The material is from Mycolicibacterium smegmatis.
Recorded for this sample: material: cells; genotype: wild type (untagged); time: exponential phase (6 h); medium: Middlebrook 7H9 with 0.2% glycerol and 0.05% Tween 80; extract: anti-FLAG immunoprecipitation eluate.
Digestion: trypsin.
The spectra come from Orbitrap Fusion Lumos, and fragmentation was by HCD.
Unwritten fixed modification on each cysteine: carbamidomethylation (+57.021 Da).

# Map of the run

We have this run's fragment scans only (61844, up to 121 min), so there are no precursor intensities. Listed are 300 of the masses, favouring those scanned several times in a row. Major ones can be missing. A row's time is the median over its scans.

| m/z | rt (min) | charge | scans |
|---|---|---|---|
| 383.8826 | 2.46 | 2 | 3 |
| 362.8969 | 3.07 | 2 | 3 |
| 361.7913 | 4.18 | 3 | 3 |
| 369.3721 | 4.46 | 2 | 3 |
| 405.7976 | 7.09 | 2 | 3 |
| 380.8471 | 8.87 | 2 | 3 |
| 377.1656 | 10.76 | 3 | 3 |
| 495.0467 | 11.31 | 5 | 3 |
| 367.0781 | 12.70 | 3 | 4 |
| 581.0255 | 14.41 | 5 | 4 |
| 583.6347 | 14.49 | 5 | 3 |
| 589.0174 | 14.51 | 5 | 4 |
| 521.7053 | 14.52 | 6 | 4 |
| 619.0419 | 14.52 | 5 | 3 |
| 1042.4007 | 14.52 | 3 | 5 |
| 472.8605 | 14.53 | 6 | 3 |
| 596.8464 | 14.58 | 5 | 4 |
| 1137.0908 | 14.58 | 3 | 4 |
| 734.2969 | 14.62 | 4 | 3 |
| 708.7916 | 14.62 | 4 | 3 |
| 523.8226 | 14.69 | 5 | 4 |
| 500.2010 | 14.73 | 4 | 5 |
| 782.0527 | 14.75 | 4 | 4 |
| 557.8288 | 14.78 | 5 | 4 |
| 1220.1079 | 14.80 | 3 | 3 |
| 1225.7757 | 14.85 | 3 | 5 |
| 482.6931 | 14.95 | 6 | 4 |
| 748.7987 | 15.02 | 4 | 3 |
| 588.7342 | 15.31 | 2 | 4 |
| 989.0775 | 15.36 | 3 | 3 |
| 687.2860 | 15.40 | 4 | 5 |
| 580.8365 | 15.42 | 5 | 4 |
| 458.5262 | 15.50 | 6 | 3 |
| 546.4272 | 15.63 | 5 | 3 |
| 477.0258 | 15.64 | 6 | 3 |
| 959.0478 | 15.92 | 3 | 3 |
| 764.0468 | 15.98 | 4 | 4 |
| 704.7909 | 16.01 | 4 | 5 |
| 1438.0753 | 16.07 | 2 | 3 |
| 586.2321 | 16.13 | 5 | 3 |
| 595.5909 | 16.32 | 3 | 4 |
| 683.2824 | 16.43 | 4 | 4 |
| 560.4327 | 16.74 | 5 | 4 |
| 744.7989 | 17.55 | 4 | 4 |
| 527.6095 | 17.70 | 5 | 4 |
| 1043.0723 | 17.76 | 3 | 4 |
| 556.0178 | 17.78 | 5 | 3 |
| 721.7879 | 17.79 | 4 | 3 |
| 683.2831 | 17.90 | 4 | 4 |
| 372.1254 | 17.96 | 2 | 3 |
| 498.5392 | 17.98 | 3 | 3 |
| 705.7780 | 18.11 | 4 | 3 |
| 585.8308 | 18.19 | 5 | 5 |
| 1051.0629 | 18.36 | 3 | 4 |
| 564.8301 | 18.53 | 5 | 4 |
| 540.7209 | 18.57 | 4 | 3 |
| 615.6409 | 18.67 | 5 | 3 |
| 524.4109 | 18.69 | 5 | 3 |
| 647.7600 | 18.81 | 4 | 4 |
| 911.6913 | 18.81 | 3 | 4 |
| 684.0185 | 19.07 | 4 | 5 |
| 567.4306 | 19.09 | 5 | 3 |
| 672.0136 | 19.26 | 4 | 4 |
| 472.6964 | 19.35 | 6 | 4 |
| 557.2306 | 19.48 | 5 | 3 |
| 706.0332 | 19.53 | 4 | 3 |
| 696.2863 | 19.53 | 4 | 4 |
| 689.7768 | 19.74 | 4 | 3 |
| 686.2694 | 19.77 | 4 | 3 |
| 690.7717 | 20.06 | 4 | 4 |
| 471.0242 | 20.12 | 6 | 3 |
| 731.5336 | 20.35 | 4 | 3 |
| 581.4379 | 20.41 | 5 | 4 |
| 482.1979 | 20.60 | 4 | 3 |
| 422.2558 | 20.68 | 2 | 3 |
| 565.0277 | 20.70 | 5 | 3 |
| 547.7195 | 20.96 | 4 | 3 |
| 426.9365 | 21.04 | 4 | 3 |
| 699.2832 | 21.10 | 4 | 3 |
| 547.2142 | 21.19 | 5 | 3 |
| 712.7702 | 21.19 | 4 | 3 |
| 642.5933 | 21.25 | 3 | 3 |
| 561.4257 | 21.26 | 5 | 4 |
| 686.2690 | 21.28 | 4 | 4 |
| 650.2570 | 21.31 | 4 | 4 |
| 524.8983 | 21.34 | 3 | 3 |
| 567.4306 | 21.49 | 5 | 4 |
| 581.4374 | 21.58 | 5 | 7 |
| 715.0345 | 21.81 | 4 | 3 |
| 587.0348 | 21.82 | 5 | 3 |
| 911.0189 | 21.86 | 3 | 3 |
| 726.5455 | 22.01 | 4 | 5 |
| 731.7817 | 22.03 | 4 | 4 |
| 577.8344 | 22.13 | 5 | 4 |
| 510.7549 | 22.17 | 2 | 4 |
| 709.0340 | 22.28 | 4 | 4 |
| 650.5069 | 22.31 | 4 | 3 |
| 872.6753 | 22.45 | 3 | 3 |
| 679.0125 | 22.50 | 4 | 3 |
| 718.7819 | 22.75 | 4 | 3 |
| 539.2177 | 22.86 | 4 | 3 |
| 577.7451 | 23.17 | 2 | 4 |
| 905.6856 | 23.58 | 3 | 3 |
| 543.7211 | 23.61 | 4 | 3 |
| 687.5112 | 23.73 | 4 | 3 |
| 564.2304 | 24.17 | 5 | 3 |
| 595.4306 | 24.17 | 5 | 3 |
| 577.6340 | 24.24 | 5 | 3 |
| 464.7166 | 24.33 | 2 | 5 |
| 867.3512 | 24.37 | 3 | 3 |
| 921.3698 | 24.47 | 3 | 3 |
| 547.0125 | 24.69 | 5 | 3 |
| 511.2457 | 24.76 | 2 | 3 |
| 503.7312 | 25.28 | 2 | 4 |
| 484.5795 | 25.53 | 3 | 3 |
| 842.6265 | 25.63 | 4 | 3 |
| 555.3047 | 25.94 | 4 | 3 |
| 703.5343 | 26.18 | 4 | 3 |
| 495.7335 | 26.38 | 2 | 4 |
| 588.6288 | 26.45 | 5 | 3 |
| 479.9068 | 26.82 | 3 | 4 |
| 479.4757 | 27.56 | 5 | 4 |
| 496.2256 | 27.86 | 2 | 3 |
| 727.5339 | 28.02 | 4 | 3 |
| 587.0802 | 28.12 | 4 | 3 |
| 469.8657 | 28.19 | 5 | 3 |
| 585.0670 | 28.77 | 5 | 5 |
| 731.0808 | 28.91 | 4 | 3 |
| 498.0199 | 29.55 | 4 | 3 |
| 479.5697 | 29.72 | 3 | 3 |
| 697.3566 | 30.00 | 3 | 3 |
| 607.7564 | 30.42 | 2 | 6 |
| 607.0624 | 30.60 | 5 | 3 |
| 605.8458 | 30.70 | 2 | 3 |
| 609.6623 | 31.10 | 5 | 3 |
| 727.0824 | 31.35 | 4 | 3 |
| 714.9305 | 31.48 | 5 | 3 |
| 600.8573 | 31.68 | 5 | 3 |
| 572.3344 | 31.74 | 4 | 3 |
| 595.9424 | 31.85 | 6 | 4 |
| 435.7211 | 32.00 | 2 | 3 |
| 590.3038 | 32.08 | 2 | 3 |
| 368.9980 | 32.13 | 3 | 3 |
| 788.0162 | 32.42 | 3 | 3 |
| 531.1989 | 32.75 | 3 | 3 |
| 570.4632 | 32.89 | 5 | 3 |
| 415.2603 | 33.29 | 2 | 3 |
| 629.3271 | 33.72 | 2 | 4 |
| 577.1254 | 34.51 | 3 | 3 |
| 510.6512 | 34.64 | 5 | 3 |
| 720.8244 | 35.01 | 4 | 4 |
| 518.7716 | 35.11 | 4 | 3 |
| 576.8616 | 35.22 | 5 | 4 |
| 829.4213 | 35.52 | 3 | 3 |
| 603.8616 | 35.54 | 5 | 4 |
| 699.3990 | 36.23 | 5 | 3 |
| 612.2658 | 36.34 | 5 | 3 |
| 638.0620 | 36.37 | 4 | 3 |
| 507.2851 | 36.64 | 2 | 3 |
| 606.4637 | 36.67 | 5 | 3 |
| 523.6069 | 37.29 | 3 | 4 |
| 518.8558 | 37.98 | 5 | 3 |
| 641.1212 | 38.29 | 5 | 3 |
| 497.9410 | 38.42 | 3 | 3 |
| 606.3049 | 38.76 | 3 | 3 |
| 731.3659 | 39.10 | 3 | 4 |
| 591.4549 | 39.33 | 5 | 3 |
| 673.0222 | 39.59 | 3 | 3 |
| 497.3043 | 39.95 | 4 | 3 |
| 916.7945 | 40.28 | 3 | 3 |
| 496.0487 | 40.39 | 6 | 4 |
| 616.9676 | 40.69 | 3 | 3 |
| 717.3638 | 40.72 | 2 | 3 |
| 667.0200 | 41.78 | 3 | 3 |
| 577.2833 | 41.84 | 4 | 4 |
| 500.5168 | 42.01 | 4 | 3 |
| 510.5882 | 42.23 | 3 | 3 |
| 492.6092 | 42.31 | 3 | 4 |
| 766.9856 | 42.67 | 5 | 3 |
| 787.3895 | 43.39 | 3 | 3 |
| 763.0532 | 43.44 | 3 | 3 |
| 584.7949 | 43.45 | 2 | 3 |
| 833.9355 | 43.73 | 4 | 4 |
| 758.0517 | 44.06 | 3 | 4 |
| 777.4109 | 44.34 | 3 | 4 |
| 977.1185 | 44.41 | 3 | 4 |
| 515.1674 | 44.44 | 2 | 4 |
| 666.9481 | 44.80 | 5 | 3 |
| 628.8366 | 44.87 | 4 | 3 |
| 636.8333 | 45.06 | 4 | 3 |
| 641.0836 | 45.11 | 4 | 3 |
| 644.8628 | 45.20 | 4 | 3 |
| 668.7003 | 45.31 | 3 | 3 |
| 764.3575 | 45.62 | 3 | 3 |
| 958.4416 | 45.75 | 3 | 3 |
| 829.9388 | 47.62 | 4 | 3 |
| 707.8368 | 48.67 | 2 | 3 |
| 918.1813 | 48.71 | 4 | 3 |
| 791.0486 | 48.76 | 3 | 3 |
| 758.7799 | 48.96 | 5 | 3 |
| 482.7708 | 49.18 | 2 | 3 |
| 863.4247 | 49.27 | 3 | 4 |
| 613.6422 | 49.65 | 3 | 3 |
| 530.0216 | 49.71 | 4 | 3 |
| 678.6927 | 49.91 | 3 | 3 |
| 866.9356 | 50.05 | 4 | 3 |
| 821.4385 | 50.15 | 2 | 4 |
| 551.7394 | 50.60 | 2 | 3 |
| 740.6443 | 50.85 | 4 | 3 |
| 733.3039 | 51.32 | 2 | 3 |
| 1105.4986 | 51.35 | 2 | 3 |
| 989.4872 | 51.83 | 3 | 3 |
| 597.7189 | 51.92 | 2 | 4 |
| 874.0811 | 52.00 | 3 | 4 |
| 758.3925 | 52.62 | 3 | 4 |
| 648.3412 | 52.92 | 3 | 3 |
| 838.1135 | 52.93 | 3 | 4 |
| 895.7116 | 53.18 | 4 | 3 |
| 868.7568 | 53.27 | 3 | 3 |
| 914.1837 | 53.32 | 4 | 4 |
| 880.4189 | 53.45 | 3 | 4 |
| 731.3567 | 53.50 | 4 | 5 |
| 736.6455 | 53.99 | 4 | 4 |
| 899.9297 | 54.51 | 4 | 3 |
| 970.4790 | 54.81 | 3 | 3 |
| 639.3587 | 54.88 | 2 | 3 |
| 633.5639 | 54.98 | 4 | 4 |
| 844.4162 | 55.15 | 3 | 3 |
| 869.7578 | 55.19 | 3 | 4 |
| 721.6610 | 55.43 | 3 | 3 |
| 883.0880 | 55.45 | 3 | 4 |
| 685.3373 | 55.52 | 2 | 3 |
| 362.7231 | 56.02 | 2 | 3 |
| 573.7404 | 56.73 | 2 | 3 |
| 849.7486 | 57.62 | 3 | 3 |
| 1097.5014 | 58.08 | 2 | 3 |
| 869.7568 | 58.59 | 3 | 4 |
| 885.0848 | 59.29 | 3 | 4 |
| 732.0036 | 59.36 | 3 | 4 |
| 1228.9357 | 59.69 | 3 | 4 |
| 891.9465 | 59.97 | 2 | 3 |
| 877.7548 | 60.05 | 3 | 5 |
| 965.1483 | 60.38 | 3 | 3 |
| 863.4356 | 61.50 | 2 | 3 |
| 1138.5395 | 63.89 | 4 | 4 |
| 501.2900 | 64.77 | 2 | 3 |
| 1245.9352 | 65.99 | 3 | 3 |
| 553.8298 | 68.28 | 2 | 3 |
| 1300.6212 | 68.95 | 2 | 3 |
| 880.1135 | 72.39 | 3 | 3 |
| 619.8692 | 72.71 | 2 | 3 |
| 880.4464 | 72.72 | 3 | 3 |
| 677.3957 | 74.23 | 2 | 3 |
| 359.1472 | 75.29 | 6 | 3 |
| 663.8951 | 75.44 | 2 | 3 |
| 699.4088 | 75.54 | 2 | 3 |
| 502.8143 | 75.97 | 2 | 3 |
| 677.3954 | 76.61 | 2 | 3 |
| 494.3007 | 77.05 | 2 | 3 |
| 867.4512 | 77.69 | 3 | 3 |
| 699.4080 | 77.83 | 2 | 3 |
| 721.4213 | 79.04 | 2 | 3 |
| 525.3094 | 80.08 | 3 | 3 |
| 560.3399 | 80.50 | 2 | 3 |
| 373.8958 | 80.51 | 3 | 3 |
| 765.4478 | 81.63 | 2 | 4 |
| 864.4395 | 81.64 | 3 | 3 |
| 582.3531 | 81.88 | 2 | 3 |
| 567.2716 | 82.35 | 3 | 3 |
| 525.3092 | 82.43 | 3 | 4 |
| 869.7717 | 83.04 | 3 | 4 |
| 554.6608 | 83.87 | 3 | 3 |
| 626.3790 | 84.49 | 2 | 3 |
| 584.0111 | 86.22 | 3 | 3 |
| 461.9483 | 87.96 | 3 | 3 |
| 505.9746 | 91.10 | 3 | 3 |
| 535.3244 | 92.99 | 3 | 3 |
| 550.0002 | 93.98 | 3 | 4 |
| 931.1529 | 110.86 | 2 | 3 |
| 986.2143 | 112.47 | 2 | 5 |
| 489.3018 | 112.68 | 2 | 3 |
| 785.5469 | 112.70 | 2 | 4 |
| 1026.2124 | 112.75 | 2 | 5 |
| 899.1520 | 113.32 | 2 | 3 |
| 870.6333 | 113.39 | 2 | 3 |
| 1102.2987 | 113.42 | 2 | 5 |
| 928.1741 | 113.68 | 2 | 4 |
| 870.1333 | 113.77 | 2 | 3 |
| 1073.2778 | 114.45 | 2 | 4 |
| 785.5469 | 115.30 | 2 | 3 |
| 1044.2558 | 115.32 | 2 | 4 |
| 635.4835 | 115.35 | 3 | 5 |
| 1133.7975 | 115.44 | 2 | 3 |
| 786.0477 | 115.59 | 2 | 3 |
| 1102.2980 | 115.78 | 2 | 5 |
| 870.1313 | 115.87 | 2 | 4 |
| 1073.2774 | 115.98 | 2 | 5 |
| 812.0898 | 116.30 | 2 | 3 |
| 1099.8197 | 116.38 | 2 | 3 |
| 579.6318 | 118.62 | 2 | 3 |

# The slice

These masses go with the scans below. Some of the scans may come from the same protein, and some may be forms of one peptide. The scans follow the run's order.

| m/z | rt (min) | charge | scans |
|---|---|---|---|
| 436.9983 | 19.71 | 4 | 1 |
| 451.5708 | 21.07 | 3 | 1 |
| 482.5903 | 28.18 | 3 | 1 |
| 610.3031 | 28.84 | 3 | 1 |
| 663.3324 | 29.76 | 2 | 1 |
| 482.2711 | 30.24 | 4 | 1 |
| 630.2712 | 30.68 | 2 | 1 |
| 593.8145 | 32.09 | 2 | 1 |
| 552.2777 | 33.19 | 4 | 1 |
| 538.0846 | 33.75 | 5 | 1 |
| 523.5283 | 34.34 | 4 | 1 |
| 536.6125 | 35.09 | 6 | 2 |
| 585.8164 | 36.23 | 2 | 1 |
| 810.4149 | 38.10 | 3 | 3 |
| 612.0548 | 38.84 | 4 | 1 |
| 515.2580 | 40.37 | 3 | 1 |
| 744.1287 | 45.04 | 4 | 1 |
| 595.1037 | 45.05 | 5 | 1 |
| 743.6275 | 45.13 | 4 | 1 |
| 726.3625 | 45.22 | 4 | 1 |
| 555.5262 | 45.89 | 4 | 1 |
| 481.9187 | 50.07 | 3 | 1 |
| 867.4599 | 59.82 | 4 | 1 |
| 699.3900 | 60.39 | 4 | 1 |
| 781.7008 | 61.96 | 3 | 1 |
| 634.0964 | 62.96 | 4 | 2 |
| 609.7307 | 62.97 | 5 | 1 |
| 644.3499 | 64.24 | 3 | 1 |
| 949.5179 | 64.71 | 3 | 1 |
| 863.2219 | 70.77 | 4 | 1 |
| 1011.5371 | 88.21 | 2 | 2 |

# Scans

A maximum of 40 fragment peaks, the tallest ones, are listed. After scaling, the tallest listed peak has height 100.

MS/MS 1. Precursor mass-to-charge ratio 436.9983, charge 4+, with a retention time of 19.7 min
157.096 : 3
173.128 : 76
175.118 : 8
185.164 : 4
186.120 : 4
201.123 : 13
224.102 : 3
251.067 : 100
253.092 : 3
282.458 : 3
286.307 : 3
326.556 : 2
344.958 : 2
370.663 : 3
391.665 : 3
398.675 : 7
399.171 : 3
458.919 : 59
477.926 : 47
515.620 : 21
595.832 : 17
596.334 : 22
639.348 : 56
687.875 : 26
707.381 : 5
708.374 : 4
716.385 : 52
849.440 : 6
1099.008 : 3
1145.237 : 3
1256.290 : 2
Peak labels:
175.118  y1
849.440  y7
595.832  y10++
639.348  y11++
687.875  y12++
458.919  y12+++
716.385  y13++
477.926  y13+++
515.620  y14+++
201.123  b2
707.381  y13-H2O++
173.128  a2
596.334  y10++ isotope
Interpretation: TVLGPSGKRPAYITER
Probability: 90%
Also possible: none in contention
Source protein: Fatty acid synthase (MSMEI_4637, I7GCU8)

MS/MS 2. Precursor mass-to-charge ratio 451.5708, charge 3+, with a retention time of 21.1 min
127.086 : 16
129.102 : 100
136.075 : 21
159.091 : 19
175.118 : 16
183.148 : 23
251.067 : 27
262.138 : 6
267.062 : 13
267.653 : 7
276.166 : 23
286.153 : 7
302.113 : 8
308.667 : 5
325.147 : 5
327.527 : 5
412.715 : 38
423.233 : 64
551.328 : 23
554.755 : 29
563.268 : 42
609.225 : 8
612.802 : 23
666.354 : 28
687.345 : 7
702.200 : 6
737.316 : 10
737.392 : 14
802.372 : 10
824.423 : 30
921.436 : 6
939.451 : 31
Peak labels:
175.118  y1
276.166  y2
423.233  y3
551.328  y4
666.354  y5
737.392  y6
824.423  y7
412.715  y7++
939.451  y8
563.268  y9++
612.802  y10++
687.345  b6
802.372  b7
267.653  y4-NH3++
921.436  y8-H2O
554.755  y9-NH3++
286.153  VW internal
302.113  WD internal
159.091  imm. W
Interpretation: KVWDSADKFTR
Probability: 99%
Also possible: none in contention
Source protein: Fatty acid synthase (MSMEI_4637, I7GCU8)

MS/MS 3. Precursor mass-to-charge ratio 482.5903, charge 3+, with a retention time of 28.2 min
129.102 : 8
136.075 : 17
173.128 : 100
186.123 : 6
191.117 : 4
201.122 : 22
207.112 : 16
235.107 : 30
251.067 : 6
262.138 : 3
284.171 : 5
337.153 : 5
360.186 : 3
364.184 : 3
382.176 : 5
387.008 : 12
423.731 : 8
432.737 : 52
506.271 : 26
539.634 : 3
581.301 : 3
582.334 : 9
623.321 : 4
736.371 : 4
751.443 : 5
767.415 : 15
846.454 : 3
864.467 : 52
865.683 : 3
Peak labels:
284.171  y2
582.334  y5
767.415  y7
864.467  y8
432.737  y8++
506.271  y9++
623.321  y11++
201.122  b2
364.184  b3
736.371  b7
129.102  y1-H2O
173.128  a2
207.112  YA-CO internal
235.107  YA internal
382.176  YAF internal
581.301  PGQGIQ internal
136.075  imm. Y
Interpretation: TVYAFPGQGIQHK
Probability: 99%
Also possible: none in contention
Source protein: Fatty acid synthase (MSMEI_4637, I7GCU8)

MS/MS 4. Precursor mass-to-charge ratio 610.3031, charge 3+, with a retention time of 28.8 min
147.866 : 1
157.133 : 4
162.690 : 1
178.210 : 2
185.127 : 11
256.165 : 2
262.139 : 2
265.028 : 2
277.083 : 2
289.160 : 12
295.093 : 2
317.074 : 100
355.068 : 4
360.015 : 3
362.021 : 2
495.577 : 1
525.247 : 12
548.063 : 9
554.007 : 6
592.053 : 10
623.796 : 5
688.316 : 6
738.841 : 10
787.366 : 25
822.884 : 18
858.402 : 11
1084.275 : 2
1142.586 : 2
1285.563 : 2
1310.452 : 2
Peak labels:
289.160  y2
623.796  y10++
688.316  y11++
738.841  y12++
787.366  y13++
525.247  y13+++
822.884  y14++
858.402  y15++
185.127  b2
256.165  b3
157.133  a2
Interpretation: IAAPTEWQVREGSDNR
Probability: 90%
Also possible: none in contention
Source protein: Fatty acid synthase (MSMEI_4637, I7GCU8)

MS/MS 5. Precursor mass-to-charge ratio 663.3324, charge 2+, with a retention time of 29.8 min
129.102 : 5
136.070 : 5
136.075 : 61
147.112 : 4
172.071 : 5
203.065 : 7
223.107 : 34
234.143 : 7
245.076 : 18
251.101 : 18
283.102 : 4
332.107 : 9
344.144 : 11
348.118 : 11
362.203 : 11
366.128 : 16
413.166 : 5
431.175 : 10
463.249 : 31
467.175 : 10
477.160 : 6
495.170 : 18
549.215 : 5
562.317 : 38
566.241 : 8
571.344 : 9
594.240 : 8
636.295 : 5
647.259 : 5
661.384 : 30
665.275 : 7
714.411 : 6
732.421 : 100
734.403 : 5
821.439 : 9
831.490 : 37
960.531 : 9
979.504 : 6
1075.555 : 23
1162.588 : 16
Peak labels:
147.112  y1
234.143  y2
362.203  y4
463.249  y5
562.317  y6
661.384  y7
732.421  y8
831.490  y9
960.531  y10
1075.555  y11
1162.588  y12
251.101  b2
366.128  b3
495.170  b4
594.240  b5
665.275  b6
129.102  y1-H2O
714.411  y8-H2O
348.118  b3-H2O
477.160  b4-H2O
647.259  b6-H2O
223.107  a2
467.175  a4
566.241  a5
203.065  SD internal
245.076  DE internal
332.107  SDE internal
344.144  DEV internal
431.175  SDEV internal
136.075  imm. Y
Interpretation: YSDEVAVVTGASK
Probability: 99%
Also possible: none in contention
Source protein: Fatty acid synthase (MSMEI_4637, I7GCU8)

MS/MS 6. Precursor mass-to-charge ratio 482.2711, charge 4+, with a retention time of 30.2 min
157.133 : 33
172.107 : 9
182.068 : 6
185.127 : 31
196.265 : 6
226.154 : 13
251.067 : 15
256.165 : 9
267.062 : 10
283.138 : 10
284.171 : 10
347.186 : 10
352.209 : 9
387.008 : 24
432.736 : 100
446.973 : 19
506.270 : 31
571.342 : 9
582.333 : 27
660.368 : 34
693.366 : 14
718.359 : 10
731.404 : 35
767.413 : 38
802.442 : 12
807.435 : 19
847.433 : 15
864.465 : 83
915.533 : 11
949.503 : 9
Against scan 3, the neutral mass is about 480.31 Da heavier. Shared peaks include that scan's y2, y5, y7, y8, y8++ and y9++.
Peak labels:
284.171  y2
582.333  y5
767.413  y7
864.465  y8
432.736  y8++
506.270  y9++
185.127  b2
256.165  b3
915.533  b9
693.366  y6-NH3
347.186  y6-NH3++
847.433  y8-NH3
157.133  a2
226.154  PK internal
283.138  PGQ internal
660.368  PKTVYA internal
Interpretation: LAAPKTVYAFPGQGIQHK
Probability: 90%
Also possible: none in contention
Source protein: Fatty acid synthase (MSMEI_4637, I7GCU8)

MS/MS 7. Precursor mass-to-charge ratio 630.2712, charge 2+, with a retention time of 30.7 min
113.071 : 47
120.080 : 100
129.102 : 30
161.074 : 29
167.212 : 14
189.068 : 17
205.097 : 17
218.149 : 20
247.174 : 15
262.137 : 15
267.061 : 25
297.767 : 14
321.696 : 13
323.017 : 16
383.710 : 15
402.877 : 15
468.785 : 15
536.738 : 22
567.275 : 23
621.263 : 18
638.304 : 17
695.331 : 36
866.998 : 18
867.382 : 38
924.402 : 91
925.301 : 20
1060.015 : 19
Peak labels:
218.149  y2
567.275  y5
695.331  y7
867.382  y9
924.402  y10
189.068  b2
129.102  y1-H2O
161.074  a2
621.263  p-H2O++
205.097  FG internal
120.080  imm. F
Interpretation: GMFGGDGAYGEAK
Probability: 99%
Also possible: none in contention
Source protein: Fatty acid synthase (MSMEI_4637, I7GCU8)

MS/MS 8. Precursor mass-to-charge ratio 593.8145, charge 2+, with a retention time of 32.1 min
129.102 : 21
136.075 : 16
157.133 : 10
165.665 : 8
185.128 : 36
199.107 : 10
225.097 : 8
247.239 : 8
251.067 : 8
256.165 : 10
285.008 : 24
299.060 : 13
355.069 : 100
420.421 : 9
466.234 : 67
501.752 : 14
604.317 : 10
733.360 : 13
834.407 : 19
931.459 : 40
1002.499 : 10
Against scan 4, the neutral mass is about 642.27 Da lighter. Shared peaks include that scan's b2 and b3. Moved by the same mass, divided by the ion's charge: that scan's y13++ to 466.234 (y7++ here), y14++ to 501.752 (y8++ here).
Peak labels:
604.317  y4
733.360  y5
834.407  y6
931.459  y7
466.234  y7++
1002.499  y8
501.752  y8++
185.128  b2
256.165  b3
157.133  a2
199.107  PT internal
Interpretation: IAAPTEW(+15.99)QVR
Probability: 70%
Also possible: none in contention
Source protein: Fatty acid synthase (MSMEI_4637, I7GCU8), if the peptide is right

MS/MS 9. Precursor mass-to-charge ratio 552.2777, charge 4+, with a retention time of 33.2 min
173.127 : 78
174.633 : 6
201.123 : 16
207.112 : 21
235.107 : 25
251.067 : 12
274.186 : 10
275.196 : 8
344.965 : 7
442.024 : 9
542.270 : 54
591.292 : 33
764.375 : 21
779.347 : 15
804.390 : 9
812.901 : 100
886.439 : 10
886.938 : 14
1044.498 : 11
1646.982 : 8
Compared with scan 3, this peptide measures about 760.33 Da heavier. Recurring here: that scan's b2. Shifted by that mass, divided by the ion's charge: that scan's y2 to 1044.498 (y9 here), y8++ to 812.901 (y15++ here), y9++ to 886.439 (y16++ here).
Peak labels:
274.186  y2
591.292  y5
779.347  y7
1044.498  y9
764.375  y14++
812.901  y15++
542.270  y15+++
886.439  y16++
201.123  b2
804.390  y15-NH3++
173.127  a2
207.112  YA-CO internal
235.107  YA internal
886.938  y16++ isotope
Interpretation: TVYAFPGQGIQHKGMGMEVR
Probability: 90%
Also possible: none in contention
Source protein: Fatty acid synthase (MSMEI_4637, I7GCU8)

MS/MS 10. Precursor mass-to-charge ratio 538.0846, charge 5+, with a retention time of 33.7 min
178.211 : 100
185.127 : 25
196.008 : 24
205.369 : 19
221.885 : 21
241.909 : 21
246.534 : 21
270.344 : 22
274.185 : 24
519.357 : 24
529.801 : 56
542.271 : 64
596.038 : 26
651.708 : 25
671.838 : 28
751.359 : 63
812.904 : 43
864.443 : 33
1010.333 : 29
Relative to scan 9, this peptide measures about 480.30 Da heavier. Recurring here: that scan's y2, y15++ and y15+++.
Peak labels:
274.185  y2
671.838  y12++
812.904  y15++
542.271  y15+++
185.127  b2
Interpretation: LAAPKTVYAFPGQGIQHKGMGMEVR
Probability: 60%
Also possible: none in contention
Source protein: Fatty acid synthase (MSMEI_4637, I7GCU8), if the peptide is right

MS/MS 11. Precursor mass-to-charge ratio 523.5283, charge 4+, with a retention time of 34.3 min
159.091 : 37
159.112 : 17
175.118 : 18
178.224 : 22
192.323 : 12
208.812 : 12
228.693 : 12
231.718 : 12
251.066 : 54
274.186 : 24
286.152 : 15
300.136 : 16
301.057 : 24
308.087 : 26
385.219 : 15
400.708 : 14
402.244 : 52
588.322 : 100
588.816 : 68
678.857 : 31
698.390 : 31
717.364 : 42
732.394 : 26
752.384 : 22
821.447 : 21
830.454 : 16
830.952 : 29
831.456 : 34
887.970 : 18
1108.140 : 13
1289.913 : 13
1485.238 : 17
Peak labels:
175.118  y1
274.186  y2
402.244  y3
588.322  y4
717.364  y5
732.394  y12++
830.454  y14++
588.816  b11++
752.384  b14++
385.219  y3-NH3
286.152  y4-NH3++
400.708  y6-H2O++
821.447  y14-H2O++
300.136  b3-H2O
678.857  b13-H2O++
159.091  imm. W
830.952  y14++ isotope
831.456  y14++ 2nd isotope
Interpretation: MSVNPVHRIAAPTEWQVR
Probability: 90%
Also possible: none in contention
Source protein: Fatty acid synthase (MSMEI_4637, I7GCU8)

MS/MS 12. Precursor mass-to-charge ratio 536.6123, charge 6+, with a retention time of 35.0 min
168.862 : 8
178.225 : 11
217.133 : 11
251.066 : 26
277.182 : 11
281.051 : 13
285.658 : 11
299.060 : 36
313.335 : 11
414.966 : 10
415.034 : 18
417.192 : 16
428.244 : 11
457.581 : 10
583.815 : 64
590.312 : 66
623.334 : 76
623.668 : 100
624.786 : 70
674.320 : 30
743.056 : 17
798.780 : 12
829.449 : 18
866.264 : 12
Peak labels:
624.786  y11++
674.320  y12++
583.815  b11++
590.312  b16+++
623.334  b17+++
623.668  b17+++ isotope
Interpretation: RRDVTVGAPVDMRPFAVVSGDHNPIHTDR
Probability: 60%
Also possible: none in contention
Source protein: Fatty acid synthase (MSMEI_4637, I7GCU8), if the peptide is right

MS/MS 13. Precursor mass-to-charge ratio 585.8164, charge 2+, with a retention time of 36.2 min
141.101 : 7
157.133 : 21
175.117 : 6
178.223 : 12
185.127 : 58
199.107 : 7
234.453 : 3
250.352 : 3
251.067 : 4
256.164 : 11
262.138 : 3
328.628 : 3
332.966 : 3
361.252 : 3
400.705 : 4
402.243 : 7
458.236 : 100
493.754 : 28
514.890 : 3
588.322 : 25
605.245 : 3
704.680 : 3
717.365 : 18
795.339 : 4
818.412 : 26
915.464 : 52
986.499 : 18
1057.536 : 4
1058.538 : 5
Compared with scan 4, the neutral mass is about 658.27 Da lighter. Shared peaks include scan 4's b2 and b3. Moved by the same mass, divided by the ion's charge: scan 4's y13++ to 458.236 (y7++ here), y14++ to 493.754 (y8++ here).
Peak labels:
175.117  y1
402.243  y3
588.322  y4
717.365  y5
818.412  y6
915.464  y7
458.236  y7++
986.499  y8
493.754  y8++
1057.536  y9
185.127  b2
256.164  b3
400.705  y6-H2O++
157.133  a2
199.107  PT internal
Interpretation: IAAPTEWQVR
Probability: 99%
Also possible: none in contention
Source protein: Fatty acid synthase (MSMEI_4637, I7GCU8)

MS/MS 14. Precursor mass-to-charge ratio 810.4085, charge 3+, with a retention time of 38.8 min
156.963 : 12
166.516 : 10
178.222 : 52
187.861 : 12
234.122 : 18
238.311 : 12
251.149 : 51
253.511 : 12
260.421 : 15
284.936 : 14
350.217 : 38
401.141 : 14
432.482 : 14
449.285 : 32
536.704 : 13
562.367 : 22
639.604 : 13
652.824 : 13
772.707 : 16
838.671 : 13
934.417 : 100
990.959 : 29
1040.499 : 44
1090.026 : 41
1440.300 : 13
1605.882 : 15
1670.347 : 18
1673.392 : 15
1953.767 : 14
Peak labels:
934.417  y19++
990.959  y20++
1040.499  y21++
1090.026  y22++
772.707  y23+++
251.149  b2
350.217  b3
449.285  b4
562.367  b5
Interpretation: LHVVLPGSPNRGMFGGDGAYGEAK
Probability: 60%
Also possible: none in contention
Source protein: Fatty acid synthase (MSMEI_4637, I7GCU8), if the peptide is right

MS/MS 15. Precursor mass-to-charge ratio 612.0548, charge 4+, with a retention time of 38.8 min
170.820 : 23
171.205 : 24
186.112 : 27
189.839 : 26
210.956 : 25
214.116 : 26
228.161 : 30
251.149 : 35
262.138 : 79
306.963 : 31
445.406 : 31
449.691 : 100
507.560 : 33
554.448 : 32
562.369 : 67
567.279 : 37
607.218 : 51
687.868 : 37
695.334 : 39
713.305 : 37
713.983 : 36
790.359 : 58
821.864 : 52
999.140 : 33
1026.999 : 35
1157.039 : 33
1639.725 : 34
Peak labels:
567.279  y5
695.334  y7
821.864  y16++
251.149  b2
562.369  b5
687.868  b13++
Interpretation: LHVVLPGSPNRGM(+15.99)FGGDGAYGEAK
Probability: 90%
Also possible: none in contention
Source protein: Fatty acid synthase (MSMEI_4637, I7GCU8)

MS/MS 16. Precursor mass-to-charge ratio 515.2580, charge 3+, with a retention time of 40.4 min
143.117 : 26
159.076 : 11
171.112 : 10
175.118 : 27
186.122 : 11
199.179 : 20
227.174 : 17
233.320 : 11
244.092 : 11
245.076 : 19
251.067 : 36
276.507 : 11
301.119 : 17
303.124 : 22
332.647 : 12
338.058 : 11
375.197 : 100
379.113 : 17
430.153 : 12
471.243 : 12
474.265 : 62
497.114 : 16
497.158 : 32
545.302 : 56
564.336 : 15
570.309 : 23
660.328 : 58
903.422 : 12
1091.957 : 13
Peak labels:
175.118  y1
375.197  y3
474.265  y4
545.302  y5
660.328  y6
227.174  b2
471.243  b4
570.309  b5
199.179  a2
143.117  VA-CO internal
171.112  VA internal
244.092  AGD internal
245.076  DE internal
Interpretation: LLDEVAGDADAVAER
Probability: 99%
Also possible: none in contention
Source protein: Fatty acid synthase (MSMEI_4637, I7GCU8)

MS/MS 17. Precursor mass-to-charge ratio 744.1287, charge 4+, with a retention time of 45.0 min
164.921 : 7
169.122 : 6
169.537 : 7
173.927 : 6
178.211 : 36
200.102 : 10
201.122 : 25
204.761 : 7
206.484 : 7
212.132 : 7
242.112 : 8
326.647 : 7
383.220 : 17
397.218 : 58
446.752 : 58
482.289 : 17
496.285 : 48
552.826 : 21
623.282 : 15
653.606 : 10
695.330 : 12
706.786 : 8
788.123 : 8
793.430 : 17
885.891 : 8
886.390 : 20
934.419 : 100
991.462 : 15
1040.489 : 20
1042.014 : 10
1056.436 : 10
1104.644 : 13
Peak labels:
695.330  y7
885.891  y18++
934.419  y19++
623.282  y19+++
1040.489  y21++
793.430  b7
397.218  b7++
446.752  b8++
496.285  b9++
1104.644  b10
552.826  b10++
201.122  a2
242.112  PGS internal
886.390  y18++ isotope
Interpretation: DIASRLHVVLPGSPNRGMFGGDGAYGEAK via the M+2 peak
Probability: 60%
Also possible: none in contention
Source protein: Fatty acid synthase (MSMEI_4637, I7GCU8), if the peptide is right

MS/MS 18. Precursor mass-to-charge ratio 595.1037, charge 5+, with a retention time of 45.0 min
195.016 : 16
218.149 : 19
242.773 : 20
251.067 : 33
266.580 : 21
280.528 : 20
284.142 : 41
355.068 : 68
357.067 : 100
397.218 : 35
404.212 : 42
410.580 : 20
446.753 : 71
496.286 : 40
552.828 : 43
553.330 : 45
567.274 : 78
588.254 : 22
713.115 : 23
Peak labels:
218.149  y2
404.212  y4
567.274  y5
284.142  y5++
397.218  b7++
446.753  b8++
496.286  b9++
552.828  b10++
553.330  b10++ isotope
Interpretation: DIASRLHVVLPGSPNRGMFGGDGAYGEAK
Probability: 90%
Also possible: none in contention
Source protein: Fatty acid synthase (MSMEI_4637, I7GCU8)

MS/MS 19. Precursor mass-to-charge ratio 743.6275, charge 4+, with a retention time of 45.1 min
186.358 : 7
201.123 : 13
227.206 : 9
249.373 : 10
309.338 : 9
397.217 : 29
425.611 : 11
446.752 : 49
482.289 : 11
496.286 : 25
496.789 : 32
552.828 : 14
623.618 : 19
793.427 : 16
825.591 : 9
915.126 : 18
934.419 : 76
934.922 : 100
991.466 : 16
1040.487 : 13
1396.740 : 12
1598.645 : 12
The same neutral mass as scan 18, in a different charge state and at about the same time. Recurring here: that scan's b7++, b8++, b9++ and b10++.
Peak labels:
934.419  y19++
1040.487  y21++
915.126  y27+++
793.427  b7
397.217  b7++
446.752  b8++
496.286  b9++
552.828  b10++
201.123  a2
934.922  y19++ isotope
Interpretation: DIASRLHVVLPGSPNRGMFGGDGAYGEAK
Probability: 60%
Also possible: none in contention
Source protein: Fatty acid synthase (MSMEI_4637, I7GCU8), if the peptide is right

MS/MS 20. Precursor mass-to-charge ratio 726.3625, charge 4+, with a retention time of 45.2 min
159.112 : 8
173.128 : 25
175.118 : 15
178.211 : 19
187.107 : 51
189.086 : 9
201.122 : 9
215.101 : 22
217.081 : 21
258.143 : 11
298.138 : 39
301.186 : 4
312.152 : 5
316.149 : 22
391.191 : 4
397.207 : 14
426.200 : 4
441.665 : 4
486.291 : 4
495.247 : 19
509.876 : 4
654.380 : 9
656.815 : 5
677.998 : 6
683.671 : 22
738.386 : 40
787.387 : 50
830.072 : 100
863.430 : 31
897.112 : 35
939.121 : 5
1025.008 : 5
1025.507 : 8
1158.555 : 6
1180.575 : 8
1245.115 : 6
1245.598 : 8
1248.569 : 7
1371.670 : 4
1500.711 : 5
Peak labels:
175.118  y1
391.191  y3
738.386  y6
495.247  y8++
1248.569  y11
1025.008  y18++
683.671  y18+++
1180.575  y21++
787.387  y21+++
830.072  y23+++
215.101  b2
316.149  b3
1500.711  y14-NH3
298.138  b3-H2O
397.207  b4-H2O
187.107  a2
173.128  VT-CO internal
189.086  TD-CO internal
201.122  VT internal
217.081  TD internal
258.143  TVG internal
312.152  PVD internal
1025.507  y18++ isotope
Interpretation: DVTVGAPVDMRPFAVVSGDHNPIHTDR
Probability: 90%
Also possible: none in contention
Source protein: Fatty acid synthase (MSMEI_4637, I7GCU8)

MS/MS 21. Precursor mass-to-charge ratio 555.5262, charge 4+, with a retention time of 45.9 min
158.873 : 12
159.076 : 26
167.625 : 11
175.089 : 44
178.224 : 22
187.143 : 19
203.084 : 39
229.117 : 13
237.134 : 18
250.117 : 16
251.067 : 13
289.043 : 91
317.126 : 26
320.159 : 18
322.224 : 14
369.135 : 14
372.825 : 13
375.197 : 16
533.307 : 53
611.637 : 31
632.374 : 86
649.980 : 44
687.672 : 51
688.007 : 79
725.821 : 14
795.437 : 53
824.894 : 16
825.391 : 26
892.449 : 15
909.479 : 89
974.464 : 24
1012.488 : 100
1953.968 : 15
Peak labels:
375.197  y3
824.894  y13++
611.637  y15+++
974.464  y16++
649.980  y16+++
687.672  y17+++
159.076  b2
688.007  y17+++ isotope
825.391  y13++ isotope
Interpretation: SALDALENRWSAEKSWAER
Probability: 80%
Also possible: none in contention
Source protein: Fatty acid synthase (MSMEI_4637, I7GCU8), if the peptide is right

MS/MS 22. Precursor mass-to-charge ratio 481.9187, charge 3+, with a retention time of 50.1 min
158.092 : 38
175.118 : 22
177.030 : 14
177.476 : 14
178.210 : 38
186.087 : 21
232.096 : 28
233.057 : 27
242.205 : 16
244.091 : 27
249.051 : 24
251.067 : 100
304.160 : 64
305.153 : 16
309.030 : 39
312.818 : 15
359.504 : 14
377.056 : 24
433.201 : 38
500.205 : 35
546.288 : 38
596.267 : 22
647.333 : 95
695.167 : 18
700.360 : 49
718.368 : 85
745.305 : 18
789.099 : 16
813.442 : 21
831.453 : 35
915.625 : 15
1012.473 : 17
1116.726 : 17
Peak labels:
175.118  y1
304.160  y2
433.201  y3
546.288  y4
647.333  y5
718.368  y6
831.453  y7
186.087  b2
500.205  b6
700.360  y6-H2O
813.442  y7-H2O
596.267  b7-NH3
158.092  a2
244.091  ADG internal
Interpretation: NAADGALLATLEER
Probability: 99%
Also possible: none in contention
Source protein: Fatty acid synthase (MSMEI_4637, I7GCU8)

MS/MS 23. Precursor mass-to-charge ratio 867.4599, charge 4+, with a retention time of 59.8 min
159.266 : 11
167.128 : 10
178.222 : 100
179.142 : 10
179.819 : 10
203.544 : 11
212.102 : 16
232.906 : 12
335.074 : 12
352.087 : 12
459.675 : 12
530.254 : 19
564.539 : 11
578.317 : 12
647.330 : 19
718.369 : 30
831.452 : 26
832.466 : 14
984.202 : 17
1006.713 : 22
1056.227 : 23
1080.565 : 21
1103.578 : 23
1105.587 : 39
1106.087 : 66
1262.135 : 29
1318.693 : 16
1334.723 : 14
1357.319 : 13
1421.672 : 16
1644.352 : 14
Compared with scan 22, the neutral mass is about 2023.08 Da heavier. The peaks in common include that scan's y5, y6 and y7.
Peak labels:
647.330  y5
718.369  y6
831.452  y7
1105.587  y21++
984.202  y28+++
1056.227  y30+++
1103.578  y32+++
530.254  b11++
1262.135  b26++
212.102  b3-H2O
1106.087  y21++ isotope
Interpretation: ASAATDTEVGRVVPVSVEVRNAADGALLATLEER
Probability: 90%
Also possible: none in contention
Source protein: Fatty acid synthase (MSMEI_4637, I7GCU8)

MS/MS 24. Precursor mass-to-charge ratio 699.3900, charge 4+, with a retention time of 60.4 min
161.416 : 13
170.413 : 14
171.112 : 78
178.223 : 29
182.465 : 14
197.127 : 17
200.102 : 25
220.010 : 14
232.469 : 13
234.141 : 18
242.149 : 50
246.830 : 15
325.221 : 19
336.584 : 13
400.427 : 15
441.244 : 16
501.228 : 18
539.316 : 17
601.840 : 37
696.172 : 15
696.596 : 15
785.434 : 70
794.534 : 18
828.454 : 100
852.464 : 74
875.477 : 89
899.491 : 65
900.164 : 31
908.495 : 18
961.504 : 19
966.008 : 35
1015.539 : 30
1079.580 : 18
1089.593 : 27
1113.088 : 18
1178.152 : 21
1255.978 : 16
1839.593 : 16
Peak labels:
961.504  y9
1089.593  y10
601.840  y11++
908.495  y18++
966.008  y19++
1015.539  y20++
1079.580  y21++
785.434  y23+++
875.477  y27+++
171.112  b2
242.149  b3
441.244  b6
899.491  y18-H2O++
197.127  PV internal
200.102  AAG internal
325.221  PVK internal
539.316  PVKVD internal
Interpretation: VAAAGAPVKVDLTGGLGDIKIDMAELAAK
Probability: 90%
Also possible: none in contention
Source protein: Fatty acid synthase (MSMEI_4637, I7GCU8)

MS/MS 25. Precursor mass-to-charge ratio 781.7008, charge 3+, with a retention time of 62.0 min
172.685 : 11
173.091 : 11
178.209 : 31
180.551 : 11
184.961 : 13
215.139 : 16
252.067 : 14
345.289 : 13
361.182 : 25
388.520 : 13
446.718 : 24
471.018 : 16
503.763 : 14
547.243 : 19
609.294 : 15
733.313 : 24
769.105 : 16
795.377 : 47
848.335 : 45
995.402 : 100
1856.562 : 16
Peak labels:
361.182  y3
547.243  y5
733.313  y7
848.335  y8
995.402  y9
795.377  b7
446.718  b8++
609.294  b11-H2O++
215.139  TL internal
Interpretation: LHPQDFGPIETLFDADADGER
Probability: 90%
Also possible: none in contention
Source protein: Fatty acid synthase (MSMEI_4637, I7GCU8)

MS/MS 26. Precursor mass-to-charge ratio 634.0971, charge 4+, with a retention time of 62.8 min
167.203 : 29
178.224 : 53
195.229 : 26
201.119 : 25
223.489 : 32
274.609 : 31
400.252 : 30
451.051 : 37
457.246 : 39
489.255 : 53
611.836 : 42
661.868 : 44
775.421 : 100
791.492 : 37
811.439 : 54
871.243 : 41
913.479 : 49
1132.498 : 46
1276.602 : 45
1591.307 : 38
Peak labels:
489.255  y4
913.479  y8
457.246  y8++
611.836  b12++
775.421  b15++
Interpretation: QARRDASGPLAVVLDAPDVLWAGR
Probability: 60%
Also possible: none in contention
Source protein: Fatty acid synthase (MSMEI_4637, I7GCU8), if the peptide is right

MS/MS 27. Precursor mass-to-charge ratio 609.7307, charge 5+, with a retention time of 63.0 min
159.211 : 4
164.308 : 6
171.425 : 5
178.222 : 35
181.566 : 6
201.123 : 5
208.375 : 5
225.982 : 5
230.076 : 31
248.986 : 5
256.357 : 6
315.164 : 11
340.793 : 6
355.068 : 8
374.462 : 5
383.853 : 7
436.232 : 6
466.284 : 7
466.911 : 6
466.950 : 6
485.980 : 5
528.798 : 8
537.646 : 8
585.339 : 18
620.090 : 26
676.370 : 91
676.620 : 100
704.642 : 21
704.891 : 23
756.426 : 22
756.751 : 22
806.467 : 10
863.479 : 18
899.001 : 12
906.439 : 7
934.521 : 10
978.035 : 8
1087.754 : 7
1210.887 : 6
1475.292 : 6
Peak labels:
528.798  y11++
585.339  y12++
466.284  y14+++
756.426  y15++
537.646  y16+++
863.479  y17++
899.001  y18++
934.521  y19++
978.035  y20++
230.076  b3
906.439  b11
Interpretation: GGDLGGLHAGALASAADVDKVIDGAVAAVAARR
Probability: 90%
Also possible: none in contention
Source protein: Fatty acid synthase (MSMEI_4637, I7GCU8)

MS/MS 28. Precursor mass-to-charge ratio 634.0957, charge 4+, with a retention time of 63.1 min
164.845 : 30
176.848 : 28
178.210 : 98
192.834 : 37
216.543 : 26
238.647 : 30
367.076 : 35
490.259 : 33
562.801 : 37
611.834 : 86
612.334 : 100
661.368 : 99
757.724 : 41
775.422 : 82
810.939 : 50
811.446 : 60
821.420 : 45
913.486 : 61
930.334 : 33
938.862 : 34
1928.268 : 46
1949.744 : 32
Peak labels:
913.486  y8
611.834  b12++
661.368  b13++
775.422  b15++
810.939  b16++
612.334  b12++ isotope
811.446  b16++ isotope
Interpretation: QARRDASGPLAVVLDAPDVLWAGR
Probability: 60%
Also possible: none in contention
Source protein: Fatty acid synthase (MSMEI_4637, I7GCU8), if the peptide is right

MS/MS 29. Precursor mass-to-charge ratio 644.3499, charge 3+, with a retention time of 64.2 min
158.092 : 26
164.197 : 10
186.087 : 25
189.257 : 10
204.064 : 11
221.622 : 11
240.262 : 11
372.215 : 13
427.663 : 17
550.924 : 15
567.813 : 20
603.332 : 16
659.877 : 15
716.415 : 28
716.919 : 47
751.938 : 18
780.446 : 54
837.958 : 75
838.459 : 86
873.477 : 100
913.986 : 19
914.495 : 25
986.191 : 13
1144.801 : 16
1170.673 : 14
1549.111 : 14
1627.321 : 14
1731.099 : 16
Peak labels:
567.813  y9++
603.332  y10++
659.877  y11++
716.415  y12++
751.938  y13++
780.446  y14++
837.958  y15++
873.477  y16++
186.087  b2
158.092  a2
716.919  y12++ isotope
838.459  y15++ isotope
Interpretation: NAADGALLATLEERFAIR
Probability: 90%
Also possible: none in contention
Source protein: Fatty acid synthase (MSMEI_4637, I7GCU8)

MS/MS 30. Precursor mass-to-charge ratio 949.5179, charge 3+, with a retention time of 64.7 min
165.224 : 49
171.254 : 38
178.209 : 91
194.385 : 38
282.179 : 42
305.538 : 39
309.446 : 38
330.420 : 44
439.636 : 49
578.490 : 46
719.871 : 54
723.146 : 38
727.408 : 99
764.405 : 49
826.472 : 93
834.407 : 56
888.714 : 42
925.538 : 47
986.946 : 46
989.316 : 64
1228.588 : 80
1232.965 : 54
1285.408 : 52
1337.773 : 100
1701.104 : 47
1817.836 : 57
Peak labels:
727.408  y7
826.472  y8
925.538  y9
1337.773  y13
1228.588  b13
719.871  b15++
834.407  b9-H2O
282.179  APL internal
Interpretation: VADHTGVTATFGAPLAPTLTVVPDALVGR
Probability: 60%
Also possible: none in contention
Source protein: Fatty acid synthase (MSMEI_4637, I7GCU8), if the peptide is right

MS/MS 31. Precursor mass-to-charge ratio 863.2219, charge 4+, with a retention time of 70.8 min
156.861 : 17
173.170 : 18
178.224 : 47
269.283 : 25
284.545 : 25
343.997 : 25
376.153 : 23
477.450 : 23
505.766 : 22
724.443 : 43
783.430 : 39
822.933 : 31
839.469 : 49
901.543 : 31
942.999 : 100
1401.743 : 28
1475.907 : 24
Peak labels:
901.543  y9
942.999  y20++
724.443  b6
839.469  b7
783.430  b14++
Interpretation: RNQLLVDLGSELNLGAIDGAAEADLGALKGQVTK
Probability: 60%
Also possible: none in contention
Source protein: Fatty acid synthase (MSMEI_4637, I7GCU8), if the peptide is right

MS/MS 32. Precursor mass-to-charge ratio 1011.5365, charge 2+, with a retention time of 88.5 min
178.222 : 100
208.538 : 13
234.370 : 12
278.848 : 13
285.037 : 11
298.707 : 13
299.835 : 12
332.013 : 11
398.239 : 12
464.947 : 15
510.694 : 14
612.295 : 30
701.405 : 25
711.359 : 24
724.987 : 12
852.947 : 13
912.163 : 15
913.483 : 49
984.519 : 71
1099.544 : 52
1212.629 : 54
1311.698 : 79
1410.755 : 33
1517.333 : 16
Peak labels:
701.405  y6
913.483  y8
984.519  y9
1099.544  y10
1212.629  y11
1311.698  y12
1410.755  y13
612.295  b7
711.359  b8
Interpretation: DASGPLAVVLDAPDVLWAGR
Probability: 90%
Also possible: none in contention
Source protein: Fatty acid synthase (MSMEI_4637, I7GCU8)

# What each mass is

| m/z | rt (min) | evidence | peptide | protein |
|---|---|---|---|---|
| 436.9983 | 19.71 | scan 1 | TVLGPSGKRPAYITER | Fatty acid synthase (I7GCU8) |
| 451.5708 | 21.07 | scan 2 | KVWDSADKFTR | Fatty acid synthase (I7GCU8) |
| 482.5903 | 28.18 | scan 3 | TVYAFPGQGIQHK | Fatty acid synthase (I7GCU8) |
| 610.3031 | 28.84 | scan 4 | IAAPTEWQVREGSDNR | Fatty acid synthase (I7GCU8) |
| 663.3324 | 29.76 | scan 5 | YSDEVAVVTGASK | Fatty acid synthase (I7GCU8) |
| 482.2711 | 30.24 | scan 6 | LAAPKTVYAFPGQGIQHK | Fatty acid synthase (I7GCU8) |
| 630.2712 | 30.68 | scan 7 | GMFGGDGAYGEAK | Fatty acid synthase (I7GCU8) |
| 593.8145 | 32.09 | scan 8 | IAAPTEW(+15.99)QVR (uncertain) | Fatty acid synthase (I7GCU8), if the peptide is right |
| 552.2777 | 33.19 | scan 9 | TVYAFPGQGIQHKGMGMEVR | Fatty acid synthase (I7GCU8) |
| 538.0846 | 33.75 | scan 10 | LAAPKTVYAFPGQGIQHKGMGMEVR (uncertain) | Fatty acid synthase (I7GCU8), if the peptide is right |
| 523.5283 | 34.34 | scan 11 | MSVNPVHRIAAPTEWQVR | Fatty acid synthase (I7GCU8) |
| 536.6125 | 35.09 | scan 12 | RRDVTVGAPVDMRPFAVVSGDHNPIHTDR (uncertain) | Fatty acid synthase (I7GCU8), if the peptide is right |
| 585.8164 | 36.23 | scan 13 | IAAPTEWQVR | Fatty acid synthase (I7GCU8) |
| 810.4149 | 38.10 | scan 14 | LHVVLPGSPNRGMFGGDGAYGEAK (uncertain) | Fatty acid synthase (I7GCU8), if the peptide is right |
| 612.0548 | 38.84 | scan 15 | LHVVLPGSPNRGM(+15.99)FGGDGAYGEAK | Fatty acid synthase (I7GCU8) |
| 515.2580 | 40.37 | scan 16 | LLDEVAGDADAVAER | Fatty acid synthase (I7GCU8) |
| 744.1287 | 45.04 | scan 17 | DIASRLHVVLPGSPNRGMFGGDGAYGEAK via the M+2 peak (uncertain) | Fatty acid synthase (I7GCU8), if the peptide is right |
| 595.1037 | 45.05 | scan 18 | DIASRLHVVLPGSPNRGMFGGDGAYGEAK | Fatty acid synthase (I7GCU8) |
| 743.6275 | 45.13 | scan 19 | DIASRLHVVLPGSPNRGMFGGDGAYGEAK (uncertain) | Fatty acid synthase (I7GCU8), if the peptide is right |
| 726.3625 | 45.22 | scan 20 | DVTVGAPVDMRPFAVVSGDHNPIHTDR | Fatty acid synthase (I7GCU8) |
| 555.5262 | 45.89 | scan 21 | SALDALENRWSAEKSWAER (uncertain) | Fatty acid synthase (I7GCU8), if the peptide is right |
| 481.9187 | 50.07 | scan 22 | NAADGALLATLEER | Fatty acid synthase (I7GCU8) |
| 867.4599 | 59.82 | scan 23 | ASAATDTEVGRVVPVSVEVRNAADGALLATLEER | Fatty acid synthase (I7GCU8) |
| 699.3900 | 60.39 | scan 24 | VAAAGAPVKVDLTGGLGDIKIDMAELAAK | Fatty acid synthase (I7GCU8) |
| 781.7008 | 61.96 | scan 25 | LHPQDFGPIETLFDADADGER | Fatty acid synthase (I7GCU8) |
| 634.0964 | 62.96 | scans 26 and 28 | QARRDASGPLAVVLDAPDVLWAGR (uncertain) | Fatty acid synthase (I7GCU8), if the peptide is right |
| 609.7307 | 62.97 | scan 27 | GGDLGGLHAGALASAADVDKVIDGAVAAVAARR | Fatty acid synthase (I7GCU8) |
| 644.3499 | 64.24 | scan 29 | NAADGALLATLEERFAIR | Fatty acid synthase (I7GCU8) |
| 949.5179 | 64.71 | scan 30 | VADHTGVTATFGAPLAPTLTVVPDALVGR (uncertain) | Fatty acid synthase (I7GCU8), if the peptide is right |
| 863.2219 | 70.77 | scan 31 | RNQLLVDLGSELNLGAIDGAAEADLGALKGQVTK (uncertain) | Fatty acid synthase (I7GCU8), if the peptide is right |
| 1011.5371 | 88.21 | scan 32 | DASGPLAVVLDAPDVLWAGR | Fatty acid synthase (I7GCU8) |

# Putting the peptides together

- Scans 1, 2, 3, 4, 5, 6, 7, 9, 11, 13, 15, 16, 18, 20, 22, 23, 24, 25, 27, 29 and 32: 21 peptides of Fatty acid synthase (MSMEI_4637, I7GCU8). These scans cover residues 708-722, 794-814, 942-985, 1158-1195, 1227-1253, 1343-1367, 1375-1385, 1886-1901, 1932-1964, 2134-2146, 2282-2310 and 2383-2411 of its 3089 residues. Scans 8, 10, 12, 14, 17, 19, 21, 26, 28, 30 and 31 may belong here too.